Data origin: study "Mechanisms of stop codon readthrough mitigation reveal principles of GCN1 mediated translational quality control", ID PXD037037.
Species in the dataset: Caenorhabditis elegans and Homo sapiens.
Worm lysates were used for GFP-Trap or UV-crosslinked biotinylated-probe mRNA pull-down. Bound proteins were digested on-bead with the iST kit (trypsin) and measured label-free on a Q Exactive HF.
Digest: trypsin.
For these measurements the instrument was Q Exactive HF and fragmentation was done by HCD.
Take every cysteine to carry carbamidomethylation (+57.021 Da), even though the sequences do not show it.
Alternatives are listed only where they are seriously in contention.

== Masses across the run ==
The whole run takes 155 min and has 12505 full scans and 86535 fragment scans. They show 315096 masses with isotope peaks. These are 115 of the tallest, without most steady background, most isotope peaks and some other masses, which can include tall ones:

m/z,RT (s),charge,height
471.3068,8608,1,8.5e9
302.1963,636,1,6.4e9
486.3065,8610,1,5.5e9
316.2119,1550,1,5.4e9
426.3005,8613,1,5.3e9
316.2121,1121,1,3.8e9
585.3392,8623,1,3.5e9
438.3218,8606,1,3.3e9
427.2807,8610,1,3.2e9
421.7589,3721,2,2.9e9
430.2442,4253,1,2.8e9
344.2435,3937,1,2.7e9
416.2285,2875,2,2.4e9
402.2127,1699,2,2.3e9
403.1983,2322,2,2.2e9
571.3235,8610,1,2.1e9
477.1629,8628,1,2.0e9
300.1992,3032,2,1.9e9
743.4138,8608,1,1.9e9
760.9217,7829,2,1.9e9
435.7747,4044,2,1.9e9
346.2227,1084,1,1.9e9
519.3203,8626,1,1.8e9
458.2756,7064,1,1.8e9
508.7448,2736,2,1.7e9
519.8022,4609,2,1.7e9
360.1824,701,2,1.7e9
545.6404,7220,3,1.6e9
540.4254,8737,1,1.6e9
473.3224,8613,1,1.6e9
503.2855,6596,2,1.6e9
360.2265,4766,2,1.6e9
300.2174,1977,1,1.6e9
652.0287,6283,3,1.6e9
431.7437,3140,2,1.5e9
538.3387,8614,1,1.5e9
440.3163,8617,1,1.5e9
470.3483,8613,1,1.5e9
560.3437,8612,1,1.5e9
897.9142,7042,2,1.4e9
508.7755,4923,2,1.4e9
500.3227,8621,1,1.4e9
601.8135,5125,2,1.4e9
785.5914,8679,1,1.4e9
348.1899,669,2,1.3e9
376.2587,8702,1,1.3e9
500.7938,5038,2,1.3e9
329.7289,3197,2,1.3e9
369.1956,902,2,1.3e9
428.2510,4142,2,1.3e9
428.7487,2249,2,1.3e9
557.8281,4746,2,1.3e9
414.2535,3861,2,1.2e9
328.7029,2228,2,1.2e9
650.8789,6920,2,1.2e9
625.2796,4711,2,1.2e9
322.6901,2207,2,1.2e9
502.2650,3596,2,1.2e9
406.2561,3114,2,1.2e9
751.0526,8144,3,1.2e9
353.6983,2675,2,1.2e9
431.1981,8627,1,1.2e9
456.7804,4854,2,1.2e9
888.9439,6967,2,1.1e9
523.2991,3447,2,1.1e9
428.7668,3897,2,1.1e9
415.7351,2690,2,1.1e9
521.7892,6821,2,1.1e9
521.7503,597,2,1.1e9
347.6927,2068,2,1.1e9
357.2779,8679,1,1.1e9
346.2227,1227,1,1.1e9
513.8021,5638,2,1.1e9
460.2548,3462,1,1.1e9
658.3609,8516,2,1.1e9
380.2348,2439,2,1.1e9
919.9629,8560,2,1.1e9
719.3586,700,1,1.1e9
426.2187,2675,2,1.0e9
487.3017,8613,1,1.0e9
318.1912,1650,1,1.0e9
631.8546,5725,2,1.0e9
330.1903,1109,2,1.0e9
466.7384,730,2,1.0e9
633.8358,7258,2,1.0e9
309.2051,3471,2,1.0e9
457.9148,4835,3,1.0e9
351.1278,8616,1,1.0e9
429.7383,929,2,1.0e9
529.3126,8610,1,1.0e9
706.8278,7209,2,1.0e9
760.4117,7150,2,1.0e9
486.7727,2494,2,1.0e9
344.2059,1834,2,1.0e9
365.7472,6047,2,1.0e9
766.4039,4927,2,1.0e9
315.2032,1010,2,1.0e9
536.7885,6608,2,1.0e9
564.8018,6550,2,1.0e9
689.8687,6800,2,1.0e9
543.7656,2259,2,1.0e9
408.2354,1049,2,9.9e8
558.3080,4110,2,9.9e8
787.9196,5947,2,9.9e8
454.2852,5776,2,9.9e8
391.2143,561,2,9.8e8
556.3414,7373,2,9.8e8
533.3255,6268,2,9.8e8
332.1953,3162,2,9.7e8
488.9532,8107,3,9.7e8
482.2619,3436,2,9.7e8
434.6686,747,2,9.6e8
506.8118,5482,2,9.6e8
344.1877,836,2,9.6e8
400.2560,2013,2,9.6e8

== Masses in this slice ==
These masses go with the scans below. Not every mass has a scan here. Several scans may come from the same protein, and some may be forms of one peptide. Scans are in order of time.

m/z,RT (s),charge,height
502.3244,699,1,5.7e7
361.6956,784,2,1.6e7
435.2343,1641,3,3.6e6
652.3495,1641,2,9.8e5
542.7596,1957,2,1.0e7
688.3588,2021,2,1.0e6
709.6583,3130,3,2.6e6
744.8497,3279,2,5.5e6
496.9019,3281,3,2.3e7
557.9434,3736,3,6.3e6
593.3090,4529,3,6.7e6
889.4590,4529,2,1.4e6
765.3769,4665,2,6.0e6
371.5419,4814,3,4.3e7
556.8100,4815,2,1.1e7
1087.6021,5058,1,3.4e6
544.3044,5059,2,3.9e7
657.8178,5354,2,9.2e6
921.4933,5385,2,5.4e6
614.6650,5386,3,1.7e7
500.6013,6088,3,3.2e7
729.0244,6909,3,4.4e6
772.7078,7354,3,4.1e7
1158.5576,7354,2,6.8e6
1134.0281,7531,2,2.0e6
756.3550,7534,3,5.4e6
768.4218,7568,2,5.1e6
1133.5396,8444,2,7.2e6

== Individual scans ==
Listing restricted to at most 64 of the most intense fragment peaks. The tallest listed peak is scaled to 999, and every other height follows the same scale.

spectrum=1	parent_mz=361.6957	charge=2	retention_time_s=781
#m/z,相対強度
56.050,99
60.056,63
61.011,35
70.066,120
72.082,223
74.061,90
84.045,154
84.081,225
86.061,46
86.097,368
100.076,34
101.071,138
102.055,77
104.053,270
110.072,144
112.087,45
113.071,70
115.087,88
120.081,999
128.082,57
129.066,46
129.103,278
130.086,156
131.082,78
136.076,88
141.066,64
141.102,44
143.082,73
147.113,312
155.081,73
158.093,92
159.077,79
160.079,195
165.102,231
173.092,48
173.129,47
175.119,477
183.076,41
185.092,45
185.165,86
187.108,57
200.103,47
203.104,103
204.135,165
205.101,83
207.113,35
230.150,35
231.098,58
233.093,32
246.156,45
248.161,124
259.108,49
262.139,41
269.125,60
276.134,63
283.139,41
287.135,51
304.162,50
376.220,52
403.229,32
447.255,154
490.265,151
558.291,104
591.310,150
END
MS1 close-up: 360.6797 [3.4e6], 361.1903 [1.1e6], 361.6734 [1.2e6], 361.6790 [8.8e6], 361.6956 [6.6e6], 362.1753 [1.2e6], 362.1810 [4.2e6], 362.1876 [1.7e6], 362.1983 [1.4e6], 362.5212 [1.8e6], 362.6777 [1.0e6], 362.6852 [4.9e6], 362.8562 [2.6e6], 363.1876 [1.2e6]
Proposed sequence: FQAGATK
Probability correct: 70%
Lower-ranked matches: none of these - 30%
Source protein: Proteasome subunit beta (pbs-2, O62102), if the peptide is right
Ion assignments: 74.06 -> Imm-T, 84.05 -> Imm-Q-NH3, 84.08 -> Imm-K-NH3, 101.07 -> Imm-Q, 120.08 -> Imm-F, 129.10 -> y1-H2O, 130.09 -> y1-NH3, 147.11 -> y1, 200.10 -> AGA internal, 230.15 -> y2-H2O, 248.16 -> y2, 259.11 -> b2-NH3, 276.13 -> b2, 376.22 -> y4, 447.26 -> y5, 558.29 -> y6-NH3

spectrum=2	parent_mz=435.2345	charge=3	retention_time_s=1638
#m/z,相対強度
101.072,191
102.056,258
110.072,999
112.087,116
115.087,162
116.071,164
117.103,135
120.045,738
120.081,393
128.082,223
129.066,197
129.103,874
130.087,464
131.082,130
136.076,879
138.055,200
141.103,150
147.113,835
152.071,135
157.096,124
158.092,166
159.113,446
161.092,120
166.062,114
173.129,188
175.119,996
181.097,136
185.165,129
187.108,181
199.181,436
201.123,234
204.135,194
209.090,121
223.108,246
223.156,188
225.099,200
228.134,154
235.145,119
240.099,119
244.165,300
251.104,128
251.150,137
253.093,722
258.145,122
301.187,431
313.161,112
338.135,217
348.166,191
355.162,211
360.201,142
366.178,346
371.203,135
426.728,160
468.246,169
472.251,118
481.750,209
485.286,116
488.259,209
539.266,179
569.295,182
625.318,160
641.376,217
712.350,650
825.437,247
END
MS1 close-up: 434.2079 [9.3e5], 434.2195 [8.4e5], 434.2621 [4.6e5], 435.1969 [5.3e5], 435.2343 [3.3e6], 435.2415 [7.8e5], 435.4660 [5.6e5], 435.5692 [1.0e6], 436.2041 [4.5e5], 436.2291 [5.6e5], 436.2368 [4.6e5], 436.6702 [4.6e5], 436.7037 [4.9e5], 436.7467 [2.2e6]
Proposed sequence: LLDHISHQNAR
Probability correct: 99%
Source protein: Protein containing ALS2cr12 (ALS2CR12) signature (pals-39, B6EU64)
Ion assignments: 101.07 -> Imm-Q, 110.07 -> Imm-H, 112.09 -> Imm-R-NH3, 158.09 -> y1-NH3, 175.12 -> y1, 199.18 -> a2, 313.16 -> y5^2, 348.17 -> y6-NH3^2, 360.20 -> y3, 366.18 -> LDH internal, 481.75 -> y8^2, 488.26 -> y4, 539.27 -> y9^2, 625.32 -> y5, 712.35 -> y6, 825.44 -> y7

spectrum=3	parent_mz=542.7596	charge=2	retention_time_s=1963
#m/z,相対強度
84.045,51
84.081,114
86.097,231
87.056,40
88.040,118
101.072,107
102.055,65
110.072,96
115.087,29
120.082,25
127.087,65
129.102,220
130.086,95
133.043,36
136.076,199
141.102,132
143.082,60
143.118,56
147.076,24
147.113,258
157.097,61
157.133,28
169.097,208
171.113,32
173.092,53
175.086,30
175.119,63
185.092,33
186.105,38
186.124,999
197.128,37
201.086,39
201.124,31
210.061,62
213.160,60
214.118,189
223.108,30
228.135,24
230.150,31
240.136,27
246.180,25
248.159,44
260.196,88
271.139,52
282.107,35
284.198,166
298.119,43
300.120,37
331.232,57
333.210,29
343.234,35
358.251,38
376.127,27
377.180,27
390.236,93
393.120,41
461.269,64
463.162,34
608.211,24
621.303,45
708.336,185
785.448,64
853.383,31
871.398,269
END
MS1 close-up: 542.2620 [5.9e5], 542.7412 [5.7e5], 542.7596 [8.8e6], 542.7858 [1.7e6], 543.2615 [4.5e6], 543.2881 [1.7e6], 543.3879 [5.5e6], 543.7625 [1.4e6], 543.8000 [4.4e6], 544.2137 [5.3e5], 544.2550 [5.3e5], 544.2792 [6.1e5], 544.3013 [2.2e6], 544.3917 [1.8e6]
Proposed sequence: NVYSCAGSVK
Probability correct: 99%
Source protein: Nicotinic receptor-associated protein 4 (nra-4, H2KYE0)
Ion assignments: 84.08 -> Imm-K-NH3, 87.06 -> a1, 129.10 -> y1-H2O, 130.09 -> y1-NH3, 133.04 -> Imm-C(cam), 136.08 -> Imm-Y, 147.11 -> y1, 186.12 -> a2, 214.12 -> b2, 246.18 -> y2, 333.21 -> y3, 376.13 -> SCAG internal, 377.18 -> b3, 390.24 -> y4, 461.27 -> y5, 621.30 -> y6, 708.34 -> y7, 853.38 -> y8-H2O, 871.40 -> y8

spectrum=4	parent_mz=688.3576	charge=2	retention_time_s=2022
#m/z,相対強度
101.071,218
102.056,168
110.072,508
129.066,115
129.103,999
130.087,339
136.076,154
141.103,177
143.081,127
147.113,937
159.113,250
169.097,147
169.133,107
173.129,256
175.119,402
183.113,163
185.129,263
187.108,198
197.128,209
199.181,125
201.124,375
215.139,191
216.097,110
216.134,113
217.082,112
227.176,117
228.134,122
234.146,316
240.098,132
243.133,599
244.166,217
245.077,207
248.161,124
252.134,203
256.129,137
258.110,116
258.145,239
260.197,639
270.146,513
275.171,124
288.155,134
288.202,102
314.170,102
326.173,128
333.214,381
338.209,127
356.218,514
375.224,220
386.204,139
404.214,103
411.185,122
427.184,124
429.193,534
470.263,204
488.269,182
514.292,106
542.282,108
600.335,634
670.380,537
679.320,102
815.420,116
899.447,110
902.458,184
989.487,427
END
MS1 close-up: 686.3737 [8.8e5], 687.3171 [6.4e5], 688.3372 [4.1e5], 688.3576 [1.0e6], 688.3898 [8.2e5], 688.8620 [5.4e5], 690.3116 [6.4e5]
Proposed sequence: LSSVSSSQPVEQK
Probability correct: 99%
Source protein: DSBA-like thioredoxin domain-containing protein (CELE_T07E3.3, Q22312)
Ion assignments: 101.07 -> Imm-Q, 102.06 -> Imm-E, 129.10 -> y1-H2O, 130.09 -> y1-NH3, 147.11 -> y1, 173.13 -> a2, 183.11 -> b2-H2O, 201.12 -> b2, 258.15 -> y2-NH3, 270.15 -> b3-H2O, 275.17 -> y2, 288.16 -> b3, 326.17 -> PVE internal, 386.20 -> y3-H2O, 404.21 -> y3, 600.34 -> y5, 815.42 -> y7, 902.46 -> y8, 989.49 -> y9

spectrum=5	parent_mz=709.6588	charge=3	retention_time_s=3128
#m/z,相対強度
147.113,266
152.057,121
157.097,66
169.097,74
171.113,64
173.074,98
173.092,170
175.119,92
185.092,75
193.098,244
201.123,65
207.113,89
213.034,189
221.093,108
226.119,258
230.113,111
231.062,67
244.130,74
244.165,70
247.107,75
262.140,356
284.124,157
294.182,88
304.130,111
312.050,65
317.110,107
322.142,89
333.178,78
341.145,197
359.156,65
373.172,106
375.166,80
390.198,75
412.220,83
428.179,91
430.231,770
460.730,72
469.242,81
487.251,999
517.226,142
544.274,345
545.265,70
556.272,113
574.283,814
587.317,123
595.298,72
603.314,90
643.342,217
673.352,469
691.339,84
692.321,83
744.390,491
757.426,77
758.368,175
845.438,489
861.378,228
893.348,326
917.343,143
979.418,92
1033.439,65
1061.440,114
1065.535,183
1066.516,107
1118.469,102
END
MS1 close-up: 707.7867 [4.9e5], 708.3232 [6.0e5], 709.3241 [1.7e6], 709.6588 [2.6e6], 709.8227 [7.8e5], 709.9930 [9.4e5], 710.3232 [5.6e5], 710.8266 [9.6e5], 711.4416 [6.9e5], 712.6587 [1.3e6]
Proposed sequence: no reliable match

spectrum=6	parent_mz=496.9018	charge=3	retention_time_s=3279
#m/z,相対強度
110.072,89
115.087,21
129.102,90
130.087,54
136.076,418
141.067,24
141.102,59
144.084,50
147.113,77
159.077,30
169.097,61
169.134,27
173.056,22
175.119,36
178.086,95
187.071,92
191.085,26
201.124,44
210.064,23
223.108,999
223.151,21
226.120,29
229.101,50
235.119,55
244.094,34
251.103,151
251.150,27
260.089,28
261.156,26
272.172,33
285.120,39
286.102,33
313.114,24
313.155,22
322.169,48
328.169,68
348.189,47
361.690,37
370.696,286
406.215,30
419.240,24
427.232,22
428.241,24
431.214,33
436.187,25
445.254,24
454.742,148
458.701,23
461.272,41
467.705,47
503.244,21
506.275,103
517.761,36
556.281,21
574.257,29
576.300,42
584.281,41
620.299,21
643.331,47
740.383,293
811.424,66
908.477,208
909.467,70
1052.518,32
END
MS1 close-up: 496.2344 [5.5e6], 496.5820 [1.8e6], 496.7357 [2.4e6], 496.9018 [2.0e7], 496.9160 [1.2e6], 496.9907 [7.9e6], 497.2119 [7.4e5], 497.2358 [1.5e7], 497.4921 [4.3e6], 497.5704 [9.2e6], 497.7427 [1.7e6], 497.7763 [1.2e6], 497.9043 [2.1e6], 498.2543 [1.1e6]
Proposed sequence: SYADGSPAPHSFPR
Probability correct: 99%
Source protein: Nicotinic receptor-associated protein 4 (nra-4, H2KYE0)
Ion assignments: 110.07 -> Imm-H, 136.08 -> Imm-Y, 141.10 -> PA-CO internal, 159.08 -> AD-CO internal, 169.10 -> PA internal, 173.06 -> DG internal, 175.12 -> y1, 187.07 -> AD internal, 223.11 -> a2, 235.12 -> PH internal, 244.09 -> ADG internal, 251.10 -> b2, 260.09 -> DGS internal, 272.17 -> y2, 322.17 -> y5^2, 361.69 -> y6-H2O^2, 370.70 -> y6^2, 406.22 -> y7^2, 419.24 -> y3, 454.74 -> y8^2, 506.28 -> y4, 517.76 -> y10-H2O^2, 584.28 -> y11^2, 643.33 -> y5, 740.38 -> y6, 811.42 -> y7, 908.48 -> y8, 1052.52 -> y10

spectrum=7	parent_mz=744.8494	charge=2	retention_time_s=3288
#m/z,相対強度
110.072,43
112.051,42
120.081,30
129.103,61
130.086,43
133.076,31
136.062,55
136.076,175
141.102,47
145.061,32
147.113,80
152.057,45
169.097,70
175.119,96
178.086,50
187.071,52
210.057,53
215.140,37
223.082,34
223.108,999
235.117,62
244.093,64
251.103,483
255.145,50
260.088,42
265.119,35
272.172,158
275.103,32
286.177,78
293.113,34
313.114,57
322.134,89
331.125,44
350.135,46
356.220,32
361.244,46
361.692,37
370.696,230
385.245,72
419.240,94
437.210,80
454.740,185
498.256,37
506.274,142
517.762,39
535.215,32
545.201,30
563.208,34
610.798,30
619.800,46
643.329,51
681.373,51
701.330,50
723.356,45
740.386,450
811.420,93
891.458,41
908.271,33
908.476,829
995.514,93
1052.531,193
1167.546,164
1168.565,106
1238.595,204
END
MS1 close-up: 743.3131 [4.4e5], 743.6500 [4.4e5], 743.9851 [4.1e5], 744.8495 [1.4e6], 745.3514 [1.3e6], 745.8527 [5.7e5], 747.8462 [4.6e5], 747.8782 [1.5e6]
The same neutral mass as scan 6, at another charge and at about the same time. Recurring here: scan 6's y3, y4, y5, y6, y7, y8, y8^2 and y10.
Proposed sequence: SYADGSPAPHSFPR
Probability correct: 99%
Source protein: Nicotinic receptor-associated protein 4 (nra-4, H2KYE0)
Ion assignments: 110.07 -> Imm-H, 120.08 -> Imm-F, 136.08 -> Imm-Y, 141.10 -> PA-CO internal, 145.06 -> GS internal, 169.10 -> PA internal, 175.12 -> y1, 187.07 -> AD internal, 223.11 -> a2, 235.12 -> PH internal, 244.09 -> ADG internal, 251.10 -> b2, 255.15 -> y2-NH3, 260.09 -> DGS internal, 272.17 -> y2, 331.13 -> ADGS internal, 350.14 -> YAD internal, 419.24 -> y3, 454.74 -> y8^2, 498.26 -> y9^2, 506.27 -> y4, 517.76 -> y10-H2O^2, 563.21 -> b6-H2O, 610.80 -> y12-H2O^2, 619.80 -> y12^2, 643.33 -> y5, 701.33 -> y13^2, 723.36 -> y6-NH3, 740.39 -> y6, 811.42 -> y7, 908.48 -> y8, 995.51 -> y9, 1052.53 -> y10, 1167.55 -> y11, 1238.60 -> y12

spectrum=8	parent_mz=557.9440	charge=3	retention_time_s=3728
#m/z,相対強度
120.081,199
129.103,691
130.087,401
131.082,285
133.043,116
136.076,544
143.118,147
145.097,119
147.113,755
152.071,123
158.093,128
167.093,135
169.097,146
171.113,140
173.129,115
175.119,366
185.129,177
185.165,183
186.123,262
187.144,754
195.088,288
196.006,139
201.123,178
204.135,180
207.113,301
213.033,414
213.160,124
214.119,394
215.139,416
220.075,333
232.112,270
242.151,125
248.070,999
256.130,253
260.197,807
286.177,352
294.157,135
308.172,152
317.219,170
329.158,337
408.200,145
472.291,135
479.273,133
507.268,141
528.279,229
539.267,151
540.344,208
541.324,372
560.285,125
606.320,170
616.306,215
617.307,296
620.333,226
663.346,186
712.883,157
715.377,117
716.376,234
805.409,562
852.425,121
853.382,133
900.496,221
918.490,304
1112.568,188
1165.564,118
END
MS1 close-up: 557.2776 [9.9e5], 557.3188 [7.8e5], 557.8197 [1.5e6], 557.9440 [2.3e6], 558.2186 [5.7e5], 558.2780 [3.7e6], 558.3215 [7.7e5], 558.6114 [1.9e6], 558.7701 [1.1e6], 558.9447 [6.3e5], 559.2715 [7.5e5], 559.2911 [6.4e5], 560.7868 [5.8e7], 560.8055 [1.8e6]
Proposed sequence: SCVNVGHLGQSSADLK
Probability correct: 99%
Source protein: Ribosomal L1 domain-containing protein (CELE_F53F4.11, Q20720)
Ion assignments: 129.10 -> y1-H2O, 130.09 -> y1-NH3, 133.04 -> Imm-C(cam), 147.11 -> y1, 220.08 -> a2, 248.07 -> b2, 260.20 -> y2, 294.16 -> VGH internal, 308.17 -> GHL internal, 408.20 -> NVGH internal, 528.28 -> y10^2, 606.32 -> y12^2, 620.33 -> y6, 663.35 -> y13^2, 712.88 -> y14^2, 805.41 -> y8, 918.49 -> y9, 1112.57 -> y11

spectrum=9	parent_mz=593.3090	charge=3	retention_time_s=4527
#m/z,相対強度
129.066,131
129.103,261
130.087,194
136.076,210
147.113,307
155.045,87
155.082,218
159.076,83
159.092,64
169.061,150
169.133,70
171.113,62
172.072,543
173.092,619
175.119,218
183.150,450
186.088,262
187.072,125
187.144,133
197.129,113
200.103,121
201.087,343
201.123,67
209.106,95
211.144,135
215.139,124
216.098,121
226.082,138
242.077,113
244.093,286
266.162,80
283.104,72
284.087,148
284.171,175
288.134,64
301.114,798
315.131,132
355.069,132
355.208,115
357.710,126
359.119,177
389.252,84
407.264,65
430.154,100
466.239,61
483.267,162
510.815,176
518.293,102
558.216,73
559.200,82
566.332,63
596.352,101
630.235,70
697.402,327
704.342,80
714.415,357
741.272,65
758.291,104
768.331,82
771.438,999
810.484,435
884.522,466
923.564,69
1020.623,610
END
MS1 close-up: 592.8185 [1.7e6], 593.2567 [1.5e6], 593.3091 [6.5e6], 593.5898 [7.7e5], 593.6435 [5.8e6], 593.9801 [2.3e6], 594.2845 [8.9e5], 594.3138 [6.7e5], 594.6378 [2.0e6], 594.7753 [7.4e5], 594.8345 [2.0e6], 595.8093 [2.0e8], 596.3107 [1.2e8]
Proposed sequence: AENEDAQPILTIQAHK
Probability correct: 99%
Source protein: WD_REPEATS_REGION domain-containing protein (sec-12, Q21115)
Ion assignments: 129.10 -> y1-H2O, 130.09 -> y1-NH3, 147.11 -> y1, 173.09 -> a2, 201.09 -> b2, 266.16 -> y2-H2O, 284.17 -> y2, 315.13 -> b3, 355.21 -> y3, 359.12 -> NED internal, 430.15 -> NEDA internal, 466.24 -> y4-NH3, 483.27 -> y4, 510.82 -> y9^2, 559.20 -> b5, 566.33 -> y10-NH3^2, 596.35 -> y5, 630.24 -> b6, 697.40 -> y6, 741.27 -> b7-NH3, 758.29 -> b7, 810.48 -> y7, 923.56 -> y8, 1020.62 -> y9

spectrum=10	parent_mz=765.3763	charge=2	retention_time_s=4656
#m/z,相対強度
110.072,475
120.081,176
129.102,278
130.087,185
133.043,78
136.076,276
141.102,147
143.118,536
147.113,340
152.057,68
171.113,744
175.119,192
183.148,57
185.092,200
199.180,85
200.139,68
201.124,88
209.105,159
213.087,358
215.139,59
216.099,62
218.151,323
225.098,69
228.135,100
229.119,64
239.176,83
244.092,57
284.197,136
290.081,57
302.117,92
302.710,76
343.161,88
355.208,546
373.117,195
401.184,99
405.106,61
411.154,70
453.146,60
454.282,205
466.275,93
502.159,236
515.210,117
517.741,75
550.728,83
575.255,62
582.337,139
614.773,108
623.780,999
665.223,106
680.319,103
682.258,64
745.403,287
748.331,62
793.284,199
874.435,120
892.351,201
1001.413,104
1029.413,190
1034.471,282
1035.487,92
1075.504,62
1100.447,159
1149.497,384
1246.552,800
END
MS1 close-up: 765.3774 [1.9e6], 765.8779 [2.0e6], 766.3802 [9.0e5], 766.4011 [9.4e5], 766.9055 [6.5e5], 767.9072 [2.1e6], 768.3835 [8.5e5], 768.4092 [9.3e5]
Proposed sequence: GLLPDCEYQVHAK
Probability correct: 99%
Source protein: Nicotinic receptor-associated protein 4 (nra-4, H2KYE0)
Ion assignments: 110.07 -> Imm-H, 129.10 -> y1-H2O, 130.09 -> y1-NH3, 133.04 -> Imm-C(cam), 136.08 -> Imm-Y, 143.12 -> a2, 147.11 -> y1, 171.11 -> b2, 185.09 -> PD-CO internal, 200.14 -> y2-H2O, 201.12 -> y2-NH3, 209.11 -> HA internal, 213.09 -> PD internal, 218.15 -> y2, 228.14 -> QV internal, 284.20 -> b3, 290.08 -> CE internal, 355.21 -> y3, 373.12 -> PDC internal, 405.11 -> DCE internal, 453.15 -> CEY internal, 454.28 -> y4, 502.16 -> PDCE internal, 517.74 -> y8^2, 575.26 -> y9^2, 582.34 -> y5, 614.77 -> y10-H2O^2, 623.78 -> y10^2, 665.22 -> PDCEY internal, 680.32 -> y11^2, 745.40 -> y6, 793.28 -> PDCEYQ internal, 874.44 -> y7, 1034.47 -> y8, 1149.50 -> y9, 1246.55 -> y10

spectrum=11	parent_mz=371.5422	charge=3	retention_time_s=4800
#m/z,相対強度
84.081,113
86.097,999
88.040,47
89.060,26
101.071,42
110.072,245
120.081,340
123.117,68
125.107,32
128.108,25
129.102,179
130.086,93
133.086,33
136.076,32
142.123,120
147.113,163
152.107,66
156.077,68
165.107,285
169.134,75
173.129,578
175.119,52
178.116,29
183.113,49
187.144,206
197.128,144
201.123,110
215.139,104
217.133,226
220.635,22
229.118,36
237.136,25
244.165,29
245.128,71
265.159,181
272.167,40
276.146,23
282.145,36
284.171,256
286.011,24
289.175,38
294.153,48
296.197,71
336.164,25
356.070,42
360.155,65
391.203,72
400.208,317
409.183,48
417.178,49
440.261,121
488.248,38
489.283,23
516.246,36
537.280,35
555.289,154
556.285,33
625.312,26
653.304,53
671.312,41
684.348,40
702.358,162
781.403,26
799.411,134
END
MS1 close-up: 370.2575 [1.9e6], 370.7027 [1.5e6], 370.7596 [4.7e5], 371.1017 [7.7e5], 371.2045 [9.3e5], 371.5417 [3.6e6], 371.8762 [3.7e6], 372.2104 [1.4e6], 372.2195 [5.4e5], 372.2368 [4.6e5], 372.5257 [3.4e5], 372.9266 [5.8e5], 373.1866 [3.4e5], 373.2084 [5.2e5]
Proposed sequence: LTVPFDGVHK
Probability correct: 99%
Source protein: Nicotinic receptor-associated protein 4 (nra-4, H2KYE0)
Ion assignments: 84.08 -> Imm-K-NH3, 86.10 -> Imm-L/I, 88.04 -> Imm-D, 110.07 -> Imm-H, 120.08 -> Imm-F, 129.10 -> y1-H2O, 130.09 -> y1-NH3, 147.11 -> y1, 173.13 -> TV-CO internal, 183.11 -> TV-H2O internal, 187.14 -> a2, 197.13 -> b2-H2O, 201.12 -> TV internal, 215.14 -> b2, 217.13 -> PF-CO internal, 220.64 -> y4^2, 237.14 -> VH internal, 245.13 -> PF internal, 284.17 -> y2, 296.20 -> b3-H2O, 360.16 -> PFD internal, 391.20 -> y7-H2O^2, 400.21 -> y7^2, 409.18 -> DGVH internal, 417.18 -> PFDG internal, 440.26 -> y4, 516.25 -> PFDGV internal, 537.28 -> y5-H2O, 555.29 -> y5, 653.30 -> PFDGVH internal, 684.35 -> y6-H2O, 702.36 -> y6, 781.40 -> y7-H2O, 799.41 -> y7

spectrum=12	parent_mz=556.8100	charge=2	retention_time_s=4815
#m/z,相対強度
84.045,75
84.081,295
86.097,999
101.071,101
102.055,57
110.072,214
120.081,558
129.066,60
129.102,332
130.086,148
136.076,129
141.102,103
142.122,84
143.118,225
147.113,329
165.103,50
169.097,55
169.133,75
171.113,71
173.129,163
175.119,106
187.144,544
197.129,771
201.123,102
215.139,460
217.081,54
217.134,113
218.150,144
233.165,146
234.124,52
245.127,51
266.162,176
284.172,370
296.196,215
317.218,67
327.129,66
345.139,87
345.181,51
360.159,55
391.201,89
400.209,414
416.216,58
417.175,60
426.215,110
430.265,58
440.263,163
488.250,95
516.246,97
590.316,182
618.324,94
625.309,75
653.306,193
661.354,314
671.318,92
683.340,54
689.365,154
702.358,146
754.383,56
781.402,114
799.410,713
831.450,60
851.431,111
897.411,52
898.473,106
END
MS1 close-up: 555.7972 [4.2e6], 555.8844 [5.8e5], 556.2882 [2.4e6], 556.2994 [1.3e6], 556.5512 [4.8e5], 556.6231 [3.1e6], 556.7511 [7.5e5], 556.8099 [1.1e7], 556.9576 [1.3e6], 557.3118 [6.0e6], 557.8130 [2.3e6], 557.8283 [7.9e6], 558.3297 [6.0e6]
The same neutral mass as scan 11, in a different charge state and at about the same time. Recurring here: that scan's b2, y1, y2, y4, y6, y7 and y7^2.
Proposed sequence: LTVPFDGVHK
Probability correct: 99%
Source protein: Nicotinic receptor-associated protein 4 (nra-4, H2KYE0)
Ion assignments: 84.08 -> Imm-K-NH3, 86.10 -> Imm-L/I, 110.07 -> Imm-H, 120.08 -> Imm-F, 129.10 -> y1-H2O, 130.09 -> y1-NH3, 147.11 -> y1, 173.13 -> TV-CO internal, 187.14 -> a2, 197.13 -> b2-H2O, 201.12 -> TV internal, 215.14 -> b2, 217.13 -> PF-CO internal, 245.13 -> PF internal, 266.16 -> y2-H2O, 284.17 -> y2, 296.20 -> b3-H2O, 360.16 -> PFD internal, 391.20 -> y7-H2O^2, 400.21 -> y7^2, 417.18 -> PFDG internal, 440.26 -> y4, 516.25 -> PFDGV internal, 653.31 -> PFDGVH internal, 702.36 -> y6, 781.40 -> y7-H2O, 799.41 -> y7, 898.47 -> y8

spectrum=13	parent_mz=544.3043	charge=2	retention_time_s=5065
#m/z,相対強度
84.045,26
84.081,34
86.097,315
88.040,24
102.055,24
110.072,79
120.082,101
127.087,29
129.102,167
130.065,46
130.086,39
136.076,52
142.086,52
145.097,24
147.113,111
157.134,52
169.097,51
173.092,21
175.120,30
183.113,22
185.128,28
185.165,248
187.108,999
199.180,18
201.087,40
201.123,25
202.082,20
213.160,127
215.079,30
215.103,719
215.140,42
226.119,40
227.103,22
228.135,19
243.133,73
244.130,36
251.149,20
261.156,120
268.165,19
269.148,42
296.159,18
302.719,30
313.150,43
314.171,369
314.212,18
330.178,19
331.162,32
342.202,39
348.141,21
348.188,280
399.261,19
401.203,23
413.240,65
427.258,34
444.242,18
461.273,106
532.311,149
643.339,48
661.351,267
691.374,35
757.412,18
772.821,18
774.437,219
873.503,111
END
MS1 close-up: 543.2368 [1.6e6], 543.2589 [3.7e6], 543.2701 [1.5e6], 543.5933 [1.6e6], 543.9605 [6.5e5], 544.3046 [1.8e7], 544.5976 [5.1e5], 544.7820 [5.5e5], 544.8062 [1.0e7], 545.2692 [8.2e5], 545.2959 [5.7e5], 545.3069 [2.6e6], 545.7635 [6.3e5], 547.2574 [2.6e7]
Proposed sequence: DVVIEAISNK
Probability correct: 99%
Source protein: Nicotinic receptor-associated protein 4 (nra-4, H2KYE0)
Ion assignments: 84.05 -> Imm-E-H2O, 84.08 -> Imm-K-NH3, 86.10 -> Imm-L/I, 88.04 -> a1, 102.06 -> Imm-E, 129.10 -> y1-H2O, 130.09 -> y1-NH3, 147.11 -> y1, 157.13 -> AI-CO internal, 173.09 -> EA-CO internal, 183.11 -> IS-H2O internal, 185.13 -> AI internal, 185.17 -> VI-CO internal, 187.11 -> a2, 201.09 -> EA internal, 201.12 -> IS internal, 202.08 -> SN internal, 213.16 -> VI internal, 215.10 -> b2, 215.14 -> IE-CO internal, 243.13 -> IE internal, 244.13 -> y2-NH3, 261.16 -> y2, 296.16 -> b3-H2O, 314.17 -> b3, 330.18 -> y3-H2O, 331.16 -> y3-NH3, 342.20 -> VIE internal, 348.19 -> y3, 399.26 -> a4, 401.20 -> EAIS internal, 413.24 -> VIEA internal, 427.26 -> b4, 444.24 -> y4-NH3, 461.27 -> y4, 532.31 -> y5, 643.34 -> y6-H2O, 661.35 -> y6, 757.41 -> y7-NH3, 774.44 -> y7, 873.50 -> y8

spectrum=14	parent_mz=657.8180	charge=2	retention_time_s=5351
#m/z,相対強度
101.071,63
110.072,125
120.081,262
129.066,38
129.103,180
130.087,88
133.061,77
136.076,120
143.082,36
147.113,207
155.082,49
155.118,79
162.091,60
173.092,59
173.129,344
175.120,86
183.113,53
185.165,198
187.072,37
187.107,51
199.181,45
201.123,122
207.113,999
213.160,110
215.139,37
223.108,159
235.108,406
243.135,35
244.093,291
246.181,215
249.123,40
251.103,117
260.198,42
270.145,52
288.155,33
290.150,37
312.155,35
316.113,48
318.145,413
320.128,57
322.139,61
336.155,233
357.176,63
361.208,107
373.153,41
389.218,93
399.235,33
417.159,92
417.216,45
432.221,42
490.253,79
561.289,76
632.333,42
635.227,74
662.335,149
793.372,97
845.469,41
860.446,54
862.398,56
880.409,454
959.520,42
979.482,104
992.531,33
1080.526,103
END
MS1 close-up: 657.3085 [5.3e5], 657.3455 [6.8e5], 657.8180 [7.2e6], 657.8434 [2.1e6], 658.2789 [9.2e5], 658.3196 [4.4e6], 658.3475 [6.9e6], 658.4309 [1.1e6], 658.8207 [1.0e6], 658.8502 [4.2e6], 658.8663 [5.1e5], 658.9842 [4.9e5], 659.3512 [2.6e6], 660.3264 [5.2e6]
Proposed sequence: SFTVSMTAEDVK
Probability correct: 99%
Source protein: Nicotinic receptor-associated protein 4 (nra-4, H2KYE0)
Ion assignments: 120.08 -> Imm-F, 129.10 -> y1-H2O, 130.09 -> y1-NH3, 147.11 -> y1, 155.08 -> TA-H2O internal, 173.09 -> TA internal, 173.13 -> TV-CO internal, 183.11 -> TV-H2O internal, 187.11 -> VS internal, 201.12 -> TV internal, 207.11 -> a2, 235.11 -> b2, 246.18 -> y2, 249.12 -> FT internal, 270.15 -> TVS-H2O internal, 288.16 -> TVS internal, 316.11 -> AED internal, 318.15 -> b3-H2O, 320.13 -> SMT internal, 336.16 -> b3, 361.21 -> y3, 417.16 -> TAED internal, 417.22 -> b4-H2O, 490.25 -> y4, 561.29 -> y5, 662.34 -> y6, 793.37 -> y7, 862.40 -> y8-H2O, 880.41 -> y8, 979.48 -> y9, 1080.53 -> y10
Likely co-fragmented peptide: DQIVDLTVGNNK (2+), giving 244.09 -> b2, 357.18 -> b3, 432.22 -> y4, 632.33 -> y6, 860.45 -> y8, 959.52 -> y9

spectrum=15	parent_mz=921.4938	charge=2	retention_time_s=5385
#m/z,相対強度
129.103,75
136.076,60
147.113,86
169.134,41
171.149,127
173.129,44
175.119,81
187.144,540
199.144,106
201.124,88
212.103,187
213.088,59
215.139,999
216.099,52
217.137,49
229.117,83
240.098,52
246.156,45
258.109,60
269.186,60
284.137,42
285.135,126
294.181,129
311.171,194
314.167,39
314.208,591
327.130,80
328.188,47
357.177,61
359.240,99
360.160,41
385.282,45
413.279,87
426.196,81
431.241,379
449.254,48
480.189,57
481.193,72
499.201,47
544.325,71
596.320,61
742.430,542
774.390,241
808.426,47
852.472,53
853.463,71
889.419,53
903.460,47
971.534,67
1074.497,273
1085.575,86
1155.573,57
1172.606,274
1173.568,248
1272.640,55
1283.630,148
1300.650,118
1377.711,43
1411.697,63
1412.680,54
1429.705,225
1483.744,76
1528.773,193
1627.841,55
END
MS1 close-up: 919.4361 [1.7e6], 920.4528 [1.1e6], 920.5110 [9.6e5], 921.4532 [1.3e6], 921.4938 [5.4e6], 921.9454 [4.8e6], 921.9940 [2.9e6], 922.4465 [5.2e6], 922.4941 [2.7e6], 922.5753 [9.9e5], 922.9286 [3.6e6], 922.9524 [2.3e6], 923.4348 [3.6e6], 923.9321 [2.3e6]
Proposed sequence: TLVVEQSNTQPTIHFK
Probability correct: 99%
Source protein: Nicotinic receptor-associated protein 4 (nra-4, H2KYE0)
Ion assignments: 129.10 -> y1-H2O, 147.11 -> y1, 171.15 -> VV-CO internal, 187.14 -> a2, 199.14 -> VV internal, 201.12 -> VE-CO internal, 215.14 -> b2, 216.10 -> QS internal, 229.12 -> VE internal, 240.10 -> EQ-H2O internal, 258.11 -> EQ internal, 285.14 -> HF internal, 294.18 -> y2, 314.21 -> b3, 328.19 -> VVE internal, 357.18 -> VEQ internal, 385.28 -> a4, 413.28 -> b4, 431.24 -> y3, 449.25 -> PTIH internal, 544.33 -> y4, 596.32 -> PTIHF internal, 742.43 -> y6, 852.47 -> y7-H2O, 853.46 -> y7-NH3, 971.53 -> y8, 1085.58 -> y9, 1155.57 -> y10-NH3, 1172.61 -> y10, 1283.63 -> y11-NH3, 1411.70 -> y12-H2O, 1412.68 -> y12-NH3, 1429.71 -> y12, 1528.77 -> y13, 1627.84 -> y14

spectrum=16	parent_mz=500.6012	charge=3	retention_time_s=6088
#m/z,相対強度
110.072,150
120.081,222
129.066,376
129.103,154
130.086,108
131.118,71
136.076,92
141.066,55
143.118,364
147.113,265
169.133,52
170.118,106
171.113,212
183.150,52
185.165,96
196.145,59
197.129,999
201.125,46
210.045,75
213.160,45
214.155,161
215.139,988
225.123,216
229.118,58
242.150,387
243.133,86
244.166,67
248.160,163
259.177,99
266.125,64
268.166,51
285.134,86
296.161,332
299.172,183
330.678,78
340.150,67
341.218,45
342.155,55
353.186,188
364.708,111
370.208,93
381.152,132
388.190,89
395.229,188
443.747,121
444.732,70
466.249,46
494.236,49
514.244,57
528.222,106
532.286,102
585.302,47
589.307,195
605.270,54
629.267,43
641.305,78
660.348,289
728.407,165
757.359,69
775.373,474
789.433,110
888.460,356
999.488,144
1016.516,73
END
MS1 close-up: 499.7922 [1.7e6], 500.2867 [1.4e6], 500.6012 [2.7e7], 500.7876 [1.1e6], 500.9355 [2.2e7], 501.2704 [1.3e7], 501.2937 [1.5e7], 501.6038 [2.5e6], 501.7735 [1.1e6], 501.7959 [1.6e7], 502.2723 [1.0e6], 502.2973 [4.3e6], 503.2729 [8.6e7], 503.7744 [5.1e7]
Proposed sequence: QVAAELLDREEAR
Probability correct: 45%
Lower-ranked matches: none of these - 55%
Source protein: Protein FRA10AC1 (FRA10AC1, Q70Z53, Homo sapiens), if the peptide is right
Ion assignments: 299.17 -> b3, 330.68 -> y5^2, 353.19 -> b4-NH3, 370.21 -> b4, 388.19 -> y6^2, 444.73 -> y7^2, 660.35 -> y5, 757.36 -> y6-H2O, 775.37 -> y6, 888.46 -> y7

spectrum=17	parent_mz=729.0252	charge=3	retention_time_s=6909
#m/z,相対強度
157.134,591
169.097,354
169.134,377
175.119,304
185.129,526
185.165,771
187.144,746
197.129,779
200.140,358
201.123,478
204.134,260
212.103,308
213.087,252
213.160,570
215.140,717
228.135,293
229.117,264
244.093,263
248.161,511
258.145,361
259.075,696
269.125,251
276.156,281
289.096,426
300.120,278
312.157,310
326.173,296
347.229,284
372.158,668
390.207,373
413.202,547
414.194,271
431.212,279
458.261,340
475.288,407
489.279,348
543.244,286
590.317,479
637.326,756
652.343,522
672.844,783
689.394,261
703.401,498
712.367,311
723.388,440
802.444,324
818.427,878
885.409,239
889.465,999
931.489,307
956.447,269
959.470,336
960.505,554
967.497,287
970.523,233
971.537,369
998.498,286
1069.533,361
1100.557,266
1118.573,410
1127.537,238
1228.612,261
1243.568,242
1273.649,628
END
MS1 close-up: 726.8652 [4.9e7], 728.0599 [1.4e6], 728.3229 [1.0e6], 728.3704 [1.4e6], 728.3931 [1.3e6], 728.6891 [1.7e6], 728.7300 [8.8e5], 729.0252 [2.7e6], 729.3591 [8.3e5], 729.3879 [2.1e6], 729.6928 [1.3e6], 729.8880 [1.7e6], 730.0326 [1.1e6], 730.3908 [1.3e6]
Proposed sequence: LTESIYACGAGTAADLDQVTK picked at isotope +1
Probability correct: 99%
Source protein: Proteasome subunit beta (pbs-2, O62102)
Ion assignments: 187.14 -> a2, 197.13 -> b2-H2O, 215.14 -> b2, 248.16 -> y2, 289.10 -> ACG internal, 326.17 -> b3-H2O, 347.23 -> y3, 413.20 -> b4-H2O, 431.21 -> b4, 458.26 -> y4-NH3, 475.29 -> y4, 590.32 -> y5, 703.40 -> y6, 818.43 -> y7, 889.47 -> y8, 960.51 -> y9, 1100.56 -> y11-H2O, 1118.57 -> y11, 1228.61 -> y13-H2O

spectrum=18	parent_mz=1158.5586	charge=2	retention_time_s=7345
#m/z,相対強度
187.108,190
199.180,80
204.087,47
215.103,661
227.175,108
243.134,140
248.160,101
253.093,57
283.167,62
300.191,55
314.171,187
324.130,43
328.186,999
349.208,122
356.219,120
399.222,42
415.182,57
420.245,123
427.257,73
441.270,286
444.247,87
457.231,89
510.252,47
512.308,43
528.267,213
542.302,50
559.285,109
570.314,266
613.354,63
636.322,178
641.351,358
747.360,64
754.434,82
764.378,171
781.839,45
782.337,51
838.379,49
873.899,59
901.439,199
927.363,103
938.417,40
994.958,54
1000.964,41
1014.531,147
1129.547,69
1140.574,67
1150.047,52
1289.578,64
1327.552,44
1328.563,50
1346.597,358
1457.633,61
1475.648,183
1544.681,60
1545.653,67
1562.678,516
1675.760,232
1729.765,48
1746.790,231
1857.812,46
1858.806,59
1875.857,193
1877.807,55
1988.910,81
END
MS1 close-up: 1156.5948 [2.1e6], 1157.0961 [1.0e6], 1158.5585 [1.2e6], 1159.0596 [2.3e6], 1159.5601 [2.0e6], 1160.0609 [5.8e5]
Proposed sequence: DVIIEALSEGCDLHQSEATTK
Probability correct: 99%
Source protein: Nicotinic receptor-associated protein 4 (nra-4, H2KYE0)
Ion assignments: 187.11 -> a2, 199.18 -> II-CO internal, 215.10 -> b2, 227.18 -> II internal, 243.13 -> IE internal, 248.16 -> y2, 300.19 -> a3, 314.17 -> IEA internal, 328.19 -> b3, 349.21 -> y3, 356.22 -> IIE internal, 420.25 -> y4, 427.26 -> IIEA internal, 441.27 -> b4, 570.31 -> b5, 613.35 -> a6, 636.32 -> y6, 641.35 -> b6, 747.36 -> y7-NH3, 754.43 -> b7, 764.38 -> y7, 781.84 -> y14^2, 782.34 -> y14^2 isotope, 838.38 -> y15^2, 873.90 -> y16^2, 901.44 -> y8, 938.42 -> y17^2, 994.96 -> y18^2, 1014.53 -> y9, 1129.55 -> y10, 1150.05 -> p-NH3^2, 1289.58 -> y11, 1346.60 -> y12, 1457.63 -> y13-H2O, 1475.65 -> y13, 1544.68 -> y14-H2O, 1545.65 -> y14-NH3, 1562.68 -> y14, 1675.76 -> y15, 1729.77 -> y16-NH3, 1746.79 -> y16, 1857.81 -> y17-H2O, 1858.81 -> y17-NH3, 1875.86 -> y17, 1988.91 -> y18

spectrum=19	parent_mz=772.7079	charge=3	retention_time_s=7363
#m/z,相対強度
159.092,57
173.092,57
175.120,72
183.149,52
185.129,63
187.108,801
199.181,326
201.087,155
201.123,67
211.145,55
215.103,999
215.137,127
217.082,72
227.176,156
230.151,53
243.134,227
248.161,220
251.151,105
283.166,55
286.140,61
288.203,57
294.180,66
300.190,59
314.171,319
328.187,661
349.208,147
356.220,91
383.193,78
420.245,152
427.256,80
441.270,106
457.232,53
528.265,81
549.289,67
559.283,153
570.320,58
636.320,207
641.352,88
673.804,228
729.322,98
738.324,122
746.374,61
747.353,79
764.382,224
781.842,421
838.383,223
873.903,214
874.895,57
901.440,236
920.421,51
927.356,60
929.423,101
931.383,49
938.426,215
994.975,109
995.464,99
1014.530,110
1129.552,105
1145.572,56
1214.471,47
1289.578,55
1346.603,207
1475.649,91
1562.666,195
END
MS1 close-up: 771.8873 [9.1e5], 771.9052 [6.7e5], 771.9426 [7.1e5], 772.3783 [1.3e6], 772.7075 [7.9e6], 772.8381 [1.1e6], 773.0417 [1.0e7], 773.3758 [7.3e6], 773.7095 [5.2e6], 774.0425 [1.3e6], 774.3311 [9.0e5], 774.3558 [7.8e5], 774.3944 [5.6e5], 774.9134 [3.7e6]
Same neutral mass as scan 18, in a different charge state and at about the same time. The peaks in common include that scan's y12, y13, y14, y14^2, y15^2, y16^2, y17^2 and y18^2.
Proposed sequence: DVIIEALSEGCDLHQSEATTK
Probability correct: 99%
Source protein: Nicotinic receptor-associated protein 4 (nra-4, H2KYE0)
Ion assignments: 173.09 -> AT internal, 185.13 -> AL internal, 187.11 -> a2, 199.18 -> II-CO internal, 201.09 -> EA internal, 201.12 -> LS internal, 215.10 -> b2, 215.14 -> IE-CO internal, 217.08 -> SE internal, 227.18 -> II internal, 230.15 -> y2-H2O, 243.13 -> IE internal, 248.16 -> y2, 251.15 -> LH internal, 300.19 -> a3, 314.17 -> IEA internal, 328.19 -> b3, 349.21 -> y3, 356.22 -> IIE internal, 420.25 -> y4, 427.26 -> IIEA internal, 441.27 -> b4, 549.29 -> y5, 570.32 -> b5, 636.32 -> y6, 641.35 -> b6, 673.80 -> y12^2, 729.32 -> y13-H2O^2, 738.32 -> y13^2, 746.37 -> y7-H2O, 747.35 -> y7-NH3, 764.38 -> y7, 781.84 -> y14^2, 838.38 -> y15^2, 873.90 -> y16^2, 901.44 -> y8, 929.42 -> y17-H2O^2, 938.43 -> y17^2, 994.98 -> y18^2, 1014.53 -> y9, 1129.55 -> y10, 1289.58 -> y11, 1346.60 -> y12, 1475.65 -> y13, 1562.67 -> y14

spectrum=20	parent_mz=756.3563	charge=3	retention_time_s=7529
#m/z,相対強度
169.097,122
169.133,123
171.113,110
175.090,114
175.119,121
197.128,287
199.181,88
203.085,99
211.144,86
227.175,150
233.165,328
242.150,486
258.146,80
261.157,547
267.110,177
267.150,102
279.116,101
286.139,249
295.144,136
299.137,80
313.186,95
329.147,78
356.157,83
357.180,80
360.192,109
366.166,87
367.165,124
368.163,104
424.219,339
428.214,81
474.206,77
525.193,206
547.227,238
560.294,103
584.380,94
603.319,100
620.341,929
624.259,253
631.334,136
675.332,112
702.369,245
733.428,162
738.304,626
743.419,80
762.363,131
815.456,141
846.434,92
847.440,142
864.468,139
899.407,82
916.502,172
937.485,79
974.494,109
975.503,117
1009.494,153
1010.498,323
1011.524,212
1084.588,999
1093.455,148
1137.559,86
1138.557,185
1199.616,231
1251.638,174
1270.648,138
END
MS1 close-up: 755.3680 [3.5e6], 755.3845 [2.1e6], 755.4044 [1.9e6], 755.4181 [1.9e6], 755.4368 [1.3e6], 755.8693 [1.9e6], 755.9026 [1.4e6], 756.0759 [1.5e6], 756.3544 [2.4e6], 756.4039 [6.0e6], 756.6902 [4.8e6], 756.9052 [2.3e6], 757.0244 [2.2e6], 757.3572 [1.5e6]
Proposed sequence: HEEEVNPSNGYFMIPVYNK
Probability correct: 99%
Source protein: Nicotinic receptor-associated protein 4 (nra-4, H2KYE0)
Ion assignments: 261.16 -> y2, 267.11 -> b2, 299.14 -> NPS internal, 356.16 -> PSNG internal, 360.19 -> PVY internal, 368.16 -> a3, 424.22 -> y3, 525.19 -> b4, 547.23 -> b10^2, 603.32 -> y5-NH3, 620.34 -> y5, 624.26 -> b5, 733.43 -> y6, 738.30 -> b6, 847.44 -> y7-NH3, 864.47 -> y7, 1011.52 -> y8, 1093.46 -> b10
Likely co-fragmented peptide: AAVADPATLAAWAQR (2+), giving 175.12 -> y1, 242.15 -> b3, 313.19 -> b4, 428.21 -> b5, 560.29 -> y4, 631.33 -> y5, 702.37 -> y6, 815.46 -> y7, 916.50 -> y8, 1084.59 -> y10, 1199.62 -> y11, 1270.65 -> y12

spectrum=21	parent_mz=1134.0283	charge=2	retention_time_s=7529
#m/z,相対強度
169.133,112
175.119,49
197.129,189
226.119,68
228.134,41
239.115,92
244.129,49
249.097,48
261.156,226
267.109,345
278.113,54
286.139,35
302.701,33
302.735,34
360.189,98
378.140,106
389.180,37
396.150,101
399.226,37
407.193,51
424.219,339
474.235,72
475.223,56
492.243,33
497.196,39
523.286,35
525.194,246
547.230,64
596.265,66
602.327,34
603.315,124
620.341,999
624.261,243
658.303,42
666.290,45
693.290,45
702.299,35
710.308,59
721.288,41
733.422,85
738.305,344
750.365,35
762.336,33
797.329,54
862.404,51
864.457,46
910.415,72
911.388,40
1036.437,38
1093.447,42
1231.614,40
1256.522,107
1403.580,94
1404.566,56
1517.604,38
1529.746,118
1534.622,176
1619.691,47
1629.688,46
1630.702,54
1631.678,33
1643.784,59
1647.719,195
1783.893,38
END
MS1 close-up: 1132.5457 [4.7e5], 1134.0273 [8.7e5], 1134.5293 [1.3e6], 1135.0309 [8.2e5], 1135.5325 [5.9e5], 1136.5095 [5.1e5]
Same neutral mass as scan 20, in a different charge state and at about the same time. Shared peaks include that scan's b6, b10, b10^2, y2, y3, y5, y6 and y7.
Proposed sequence: HEEEVNPSNGYFMIPVYNK
Probability correct: 99%
Source protein: Nicotinic receptor-associated protein 4 (nra-4, H2KYE0)
Ion assignments: 169.13 -> PV-CO internal, 197.13 -> PV internal, 239.12 -> a2, 244.13 -> y2-NH3, 249.10 -> b2-H2O, 261.16 -> y2, 267.11 -> b2, 278.11 -> YN internal, 360.19 -> PVY internal, 378.14 -> b3-H2O, 396.15 -> b3, 407.19 -> y3-NH3, 424.22 -> y3, 474.24 -> PVYN internal, 497.20 -> a4, 523.29 -> y4, 525.19 -> b4, 547.23 -> b10^2, 596.27 -> a5, 603.32 -> y5-NH3, 620.34 -> y5, 624.26 -> b5, 666.29 -> PSNGYF internal, 693.29 -> b12-H2O^2, 702.30 -> b12^2, 710.31 -> a6, 733.42 -> y6, 738.31 -> b6, 864.46 -> y7, 1036.44 -> b9, 1093.45 -> b10, 1231.61 -> y10, 1256.52 -> b11, 1403.58 -> b12, 1517.60 -> b13-NH3, 1529.75 -> y13, 1534.62 -> b13, 1629.69 -> b14-H2O, 1630.70 -> b14-H2O isotope, 1643.78 -> y14, 1647.72 -> b14

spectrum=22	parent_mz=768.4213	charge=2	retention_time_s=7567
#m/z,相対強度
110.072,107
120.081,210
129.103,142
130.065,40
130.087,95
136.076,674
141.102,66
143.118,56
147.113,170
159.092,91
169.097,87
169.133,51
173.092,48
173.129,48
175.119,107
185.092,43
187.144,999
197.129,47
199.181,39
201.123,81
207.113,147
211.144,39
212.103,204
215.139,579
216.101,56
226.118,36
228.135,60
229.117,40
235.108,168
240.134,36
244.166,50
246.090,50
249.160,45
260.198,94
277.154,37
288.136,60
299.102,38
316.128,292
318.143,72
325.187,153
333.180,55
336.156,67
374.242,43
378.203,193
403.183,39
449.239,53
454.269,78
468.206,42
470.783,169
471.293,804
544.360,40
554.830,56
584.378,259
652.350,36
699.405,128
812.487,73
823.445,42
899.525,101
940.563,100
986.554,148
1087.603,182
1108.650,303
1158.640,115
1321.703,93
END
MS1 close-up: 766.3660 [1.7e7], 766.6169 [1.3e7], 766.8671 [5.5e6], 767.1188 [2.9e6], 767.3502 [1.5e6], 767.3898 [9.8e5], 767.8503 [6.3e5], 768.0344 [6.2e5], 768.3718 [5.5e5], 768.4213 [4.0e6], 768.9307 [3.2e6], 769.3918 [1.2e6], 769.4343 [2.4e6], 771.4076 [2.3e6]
Proposed sequence: TLYATSSIDLPNIK
Probability correct: 99%
Source protein: Nicotinic receptor-associated protein 4 (nra-4, H2KYE0)
Ion assignments: 129.10 -> y1-H2O, 130.09 -> y1-NH3, 136.08 -> Imm-Y, 147.11 -> y1, 173.09 -> AT internal, 173.13 -> SI-CO internal, 187.14 -> a2, 197.13 -> b2-H2O, 201.12 -> SI internal, 207.11 -> YA-CO internal, 211.14 -> LP internal, 212.10 -> PN internal, 215.14 -> b2, 228.14 -> NI internal, 229.12 -> ID internal, 235.11 -> YA internal, 249.16 -> LY-CO internal, 260.20 -> y2, 277.15 -> LY internal, 318.14 -> YAT-H2O internal, 325.19 -> LPN internal, 336.16 -> YAT internal, 374.24 -> y3, 378.20 -> b3, 403.18 -> SSID internal, 449.24 -> b4, 454.27 -> y4-NH3, 471.29 -> y4, 584.38 -> y5, 652.35 -> y12-H2O^2, 699.41 -> y6, 812.49 -> y7, 899.53 -> y8, 986.55 -> y9, 1087.60 -> y10, 1158.64 -> y11, 1321.70 -> y12

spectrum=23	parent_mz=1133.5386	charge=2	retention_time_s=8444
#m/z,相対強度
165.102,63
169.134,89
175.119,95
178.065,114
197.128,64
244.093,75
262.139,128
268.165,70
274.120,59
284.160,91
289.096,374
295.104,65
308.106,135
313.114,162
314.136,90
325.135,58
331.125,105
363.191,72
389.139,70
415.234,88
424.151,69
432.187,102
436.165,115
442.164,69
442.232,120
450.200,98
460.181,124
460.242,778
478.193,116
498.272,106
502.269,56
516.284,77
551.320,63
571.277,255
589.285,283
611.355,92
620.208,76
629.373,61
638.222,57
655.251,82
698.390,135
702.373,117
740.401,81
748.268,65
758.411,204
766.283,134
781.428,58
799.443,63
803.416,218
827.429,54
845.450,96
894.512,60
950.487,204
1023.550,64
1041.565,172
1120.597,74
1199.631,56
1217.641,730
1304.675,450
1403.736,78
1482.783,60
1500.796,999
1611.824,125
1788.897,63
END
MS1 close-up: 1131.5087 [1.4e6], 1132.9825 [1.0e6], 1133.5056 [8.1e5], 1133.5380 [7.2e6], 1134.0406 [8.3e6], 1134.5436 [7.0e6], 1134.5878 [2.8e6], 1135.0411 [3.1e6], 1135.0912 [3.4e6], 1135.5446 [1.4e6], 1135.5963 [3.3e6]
Proposed sequence: ADGSFCQPVSPGLFTIEPTDK
Probability correct: 99%
Source protein: Nicotinic receptor-associated protein 4 (nra-4, H2KYE0)
Ion assignments: 169.13 -> PV-CO internal, 197.13 -> PV internal, 244.09 -> b3, 262.14 -> y2, 268.17 -> PGL internal, 284.16 -> PVS internal, 289.10 -> CQ internal, 308.11 -> FC internal, 313.11 -> b4-H2O, 314.14 -> PTD internal, 331.13 -> b4, 363.19 -> y3, 415.23 -> PGLF internal, 436.17 -> FCQ internal, 442.23 -> y4-H2O, 450.20 -> a5, 460.18 -> b5-H2O, 460.24 -> y4, 478.19 -> b5, 516.28 -> PGLFT internal, 551.32 -> PVSPGL internal, 571.28 -> y5-H2O, 589.29 -> y5, 620.21 -> b6-H2O, 638.22 -> b6, 702.37 -> y6, 748.27 -> b7-H2O, 766.28 -> b7, 803.42 -> y7, 950.49 -> y8, 1120.60 -> y10, 1199.63 -> y11-H2O, 1217.64 -> y11, 1304.68 -> y12, 1403.74 -> y13, 1482.78 -> y14-H2O, 1500.80 -> y14, 1611.82 -> y15-NH3, 1788.90 -> y16

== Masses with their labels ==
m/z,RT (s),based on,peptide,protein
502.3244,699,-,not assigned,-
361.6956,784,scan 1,FQAGATK (uncertain),"pbs-2, if the peptide is right"
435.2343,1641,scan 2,LLDHISHQNAR,pals-39
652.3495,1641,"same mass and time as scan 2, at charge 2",LLDHISHQNAR,pals-39
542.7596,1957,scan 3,NVYSCAGSVK,nra-4
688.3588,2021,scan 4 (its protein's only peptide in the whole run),LSSVSSSQPVEQK,DSBA-like thioredoxin domain-containing protein (Q22312) (rests on one peptide)
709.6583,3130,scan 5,not assigned,-
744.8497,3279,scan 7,SYADGSPAPHSFPR,nra-4
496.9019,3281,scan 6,SYADGSPAPHSFPR,nra-4
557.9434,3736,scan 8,SCVNVGHLGQSSADLK,Ribosomal L1 domain-containing protein (Q20720)
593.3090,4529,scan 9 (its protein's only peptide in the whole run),AENEDAQPILTIQAHK,sec-12 (rests on one peptide)
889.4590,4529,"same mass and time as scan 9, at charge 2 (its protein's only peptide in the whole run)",AENEDAQPILTIQAHK,sec-12 (rests on one peptide)
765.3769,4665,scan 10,GLLPDCEYQVHAK,nra-4
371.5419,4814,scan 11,LTVPFDGVHK,nra-4
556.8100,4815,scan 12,LTVPFDGVHK,nra-4
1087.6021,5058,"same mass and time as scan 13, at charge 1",DVVIEAISNK,nra-4
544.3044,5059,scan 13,DVVIEAISNK,nra-4
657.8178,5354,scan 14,SFTVSMTAEDVK,nra-4
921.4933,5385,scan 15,TLVVEQSNTQPTIHFK,nra-4
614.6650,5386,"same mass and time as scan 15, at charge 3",TLVVEQSNTQPTIHFK,nra-4
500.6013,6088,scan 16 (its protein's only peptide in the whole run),QVAAELLDREEAR (only a guess),"FRA10AC1, if the peptide is right (rests on one peptide)"
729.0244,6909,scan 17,LTESIYACGAGTAADLDQVTK picked at isotope +1,pbs-2
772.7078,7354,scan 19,DVIIEALSEGCDLHQSEATTK,nra-4
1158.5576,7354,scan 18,DVIIEALSEGCDLHQSEATTK,nra-4
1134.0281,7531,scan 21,HEEEVNPSNGYFMIPVYNK,nra-4
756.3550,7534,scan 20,HEEEVNPSNGYFMIPVYNK,nra-4
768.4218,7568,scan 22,TLYATSSIDLPNIK,nra-4
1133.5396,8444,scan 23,ADGSFCQPVSPGLFTIEPTDK,nra-4

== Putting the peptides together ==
- Scans 3, 6, 7, 10, 11, 12, 13, 14, 15, 18, 19, 20, 21, 22 and 23: 11 peptides of Nicotinic receptor-associated protein 4 (nra-4, H2KYE0). These scans cover residues 19-28, 53-71, 216-229, 418-438, 530-545, 610-619, 738-747, 895-915 and 924-962 of its 1123 residues.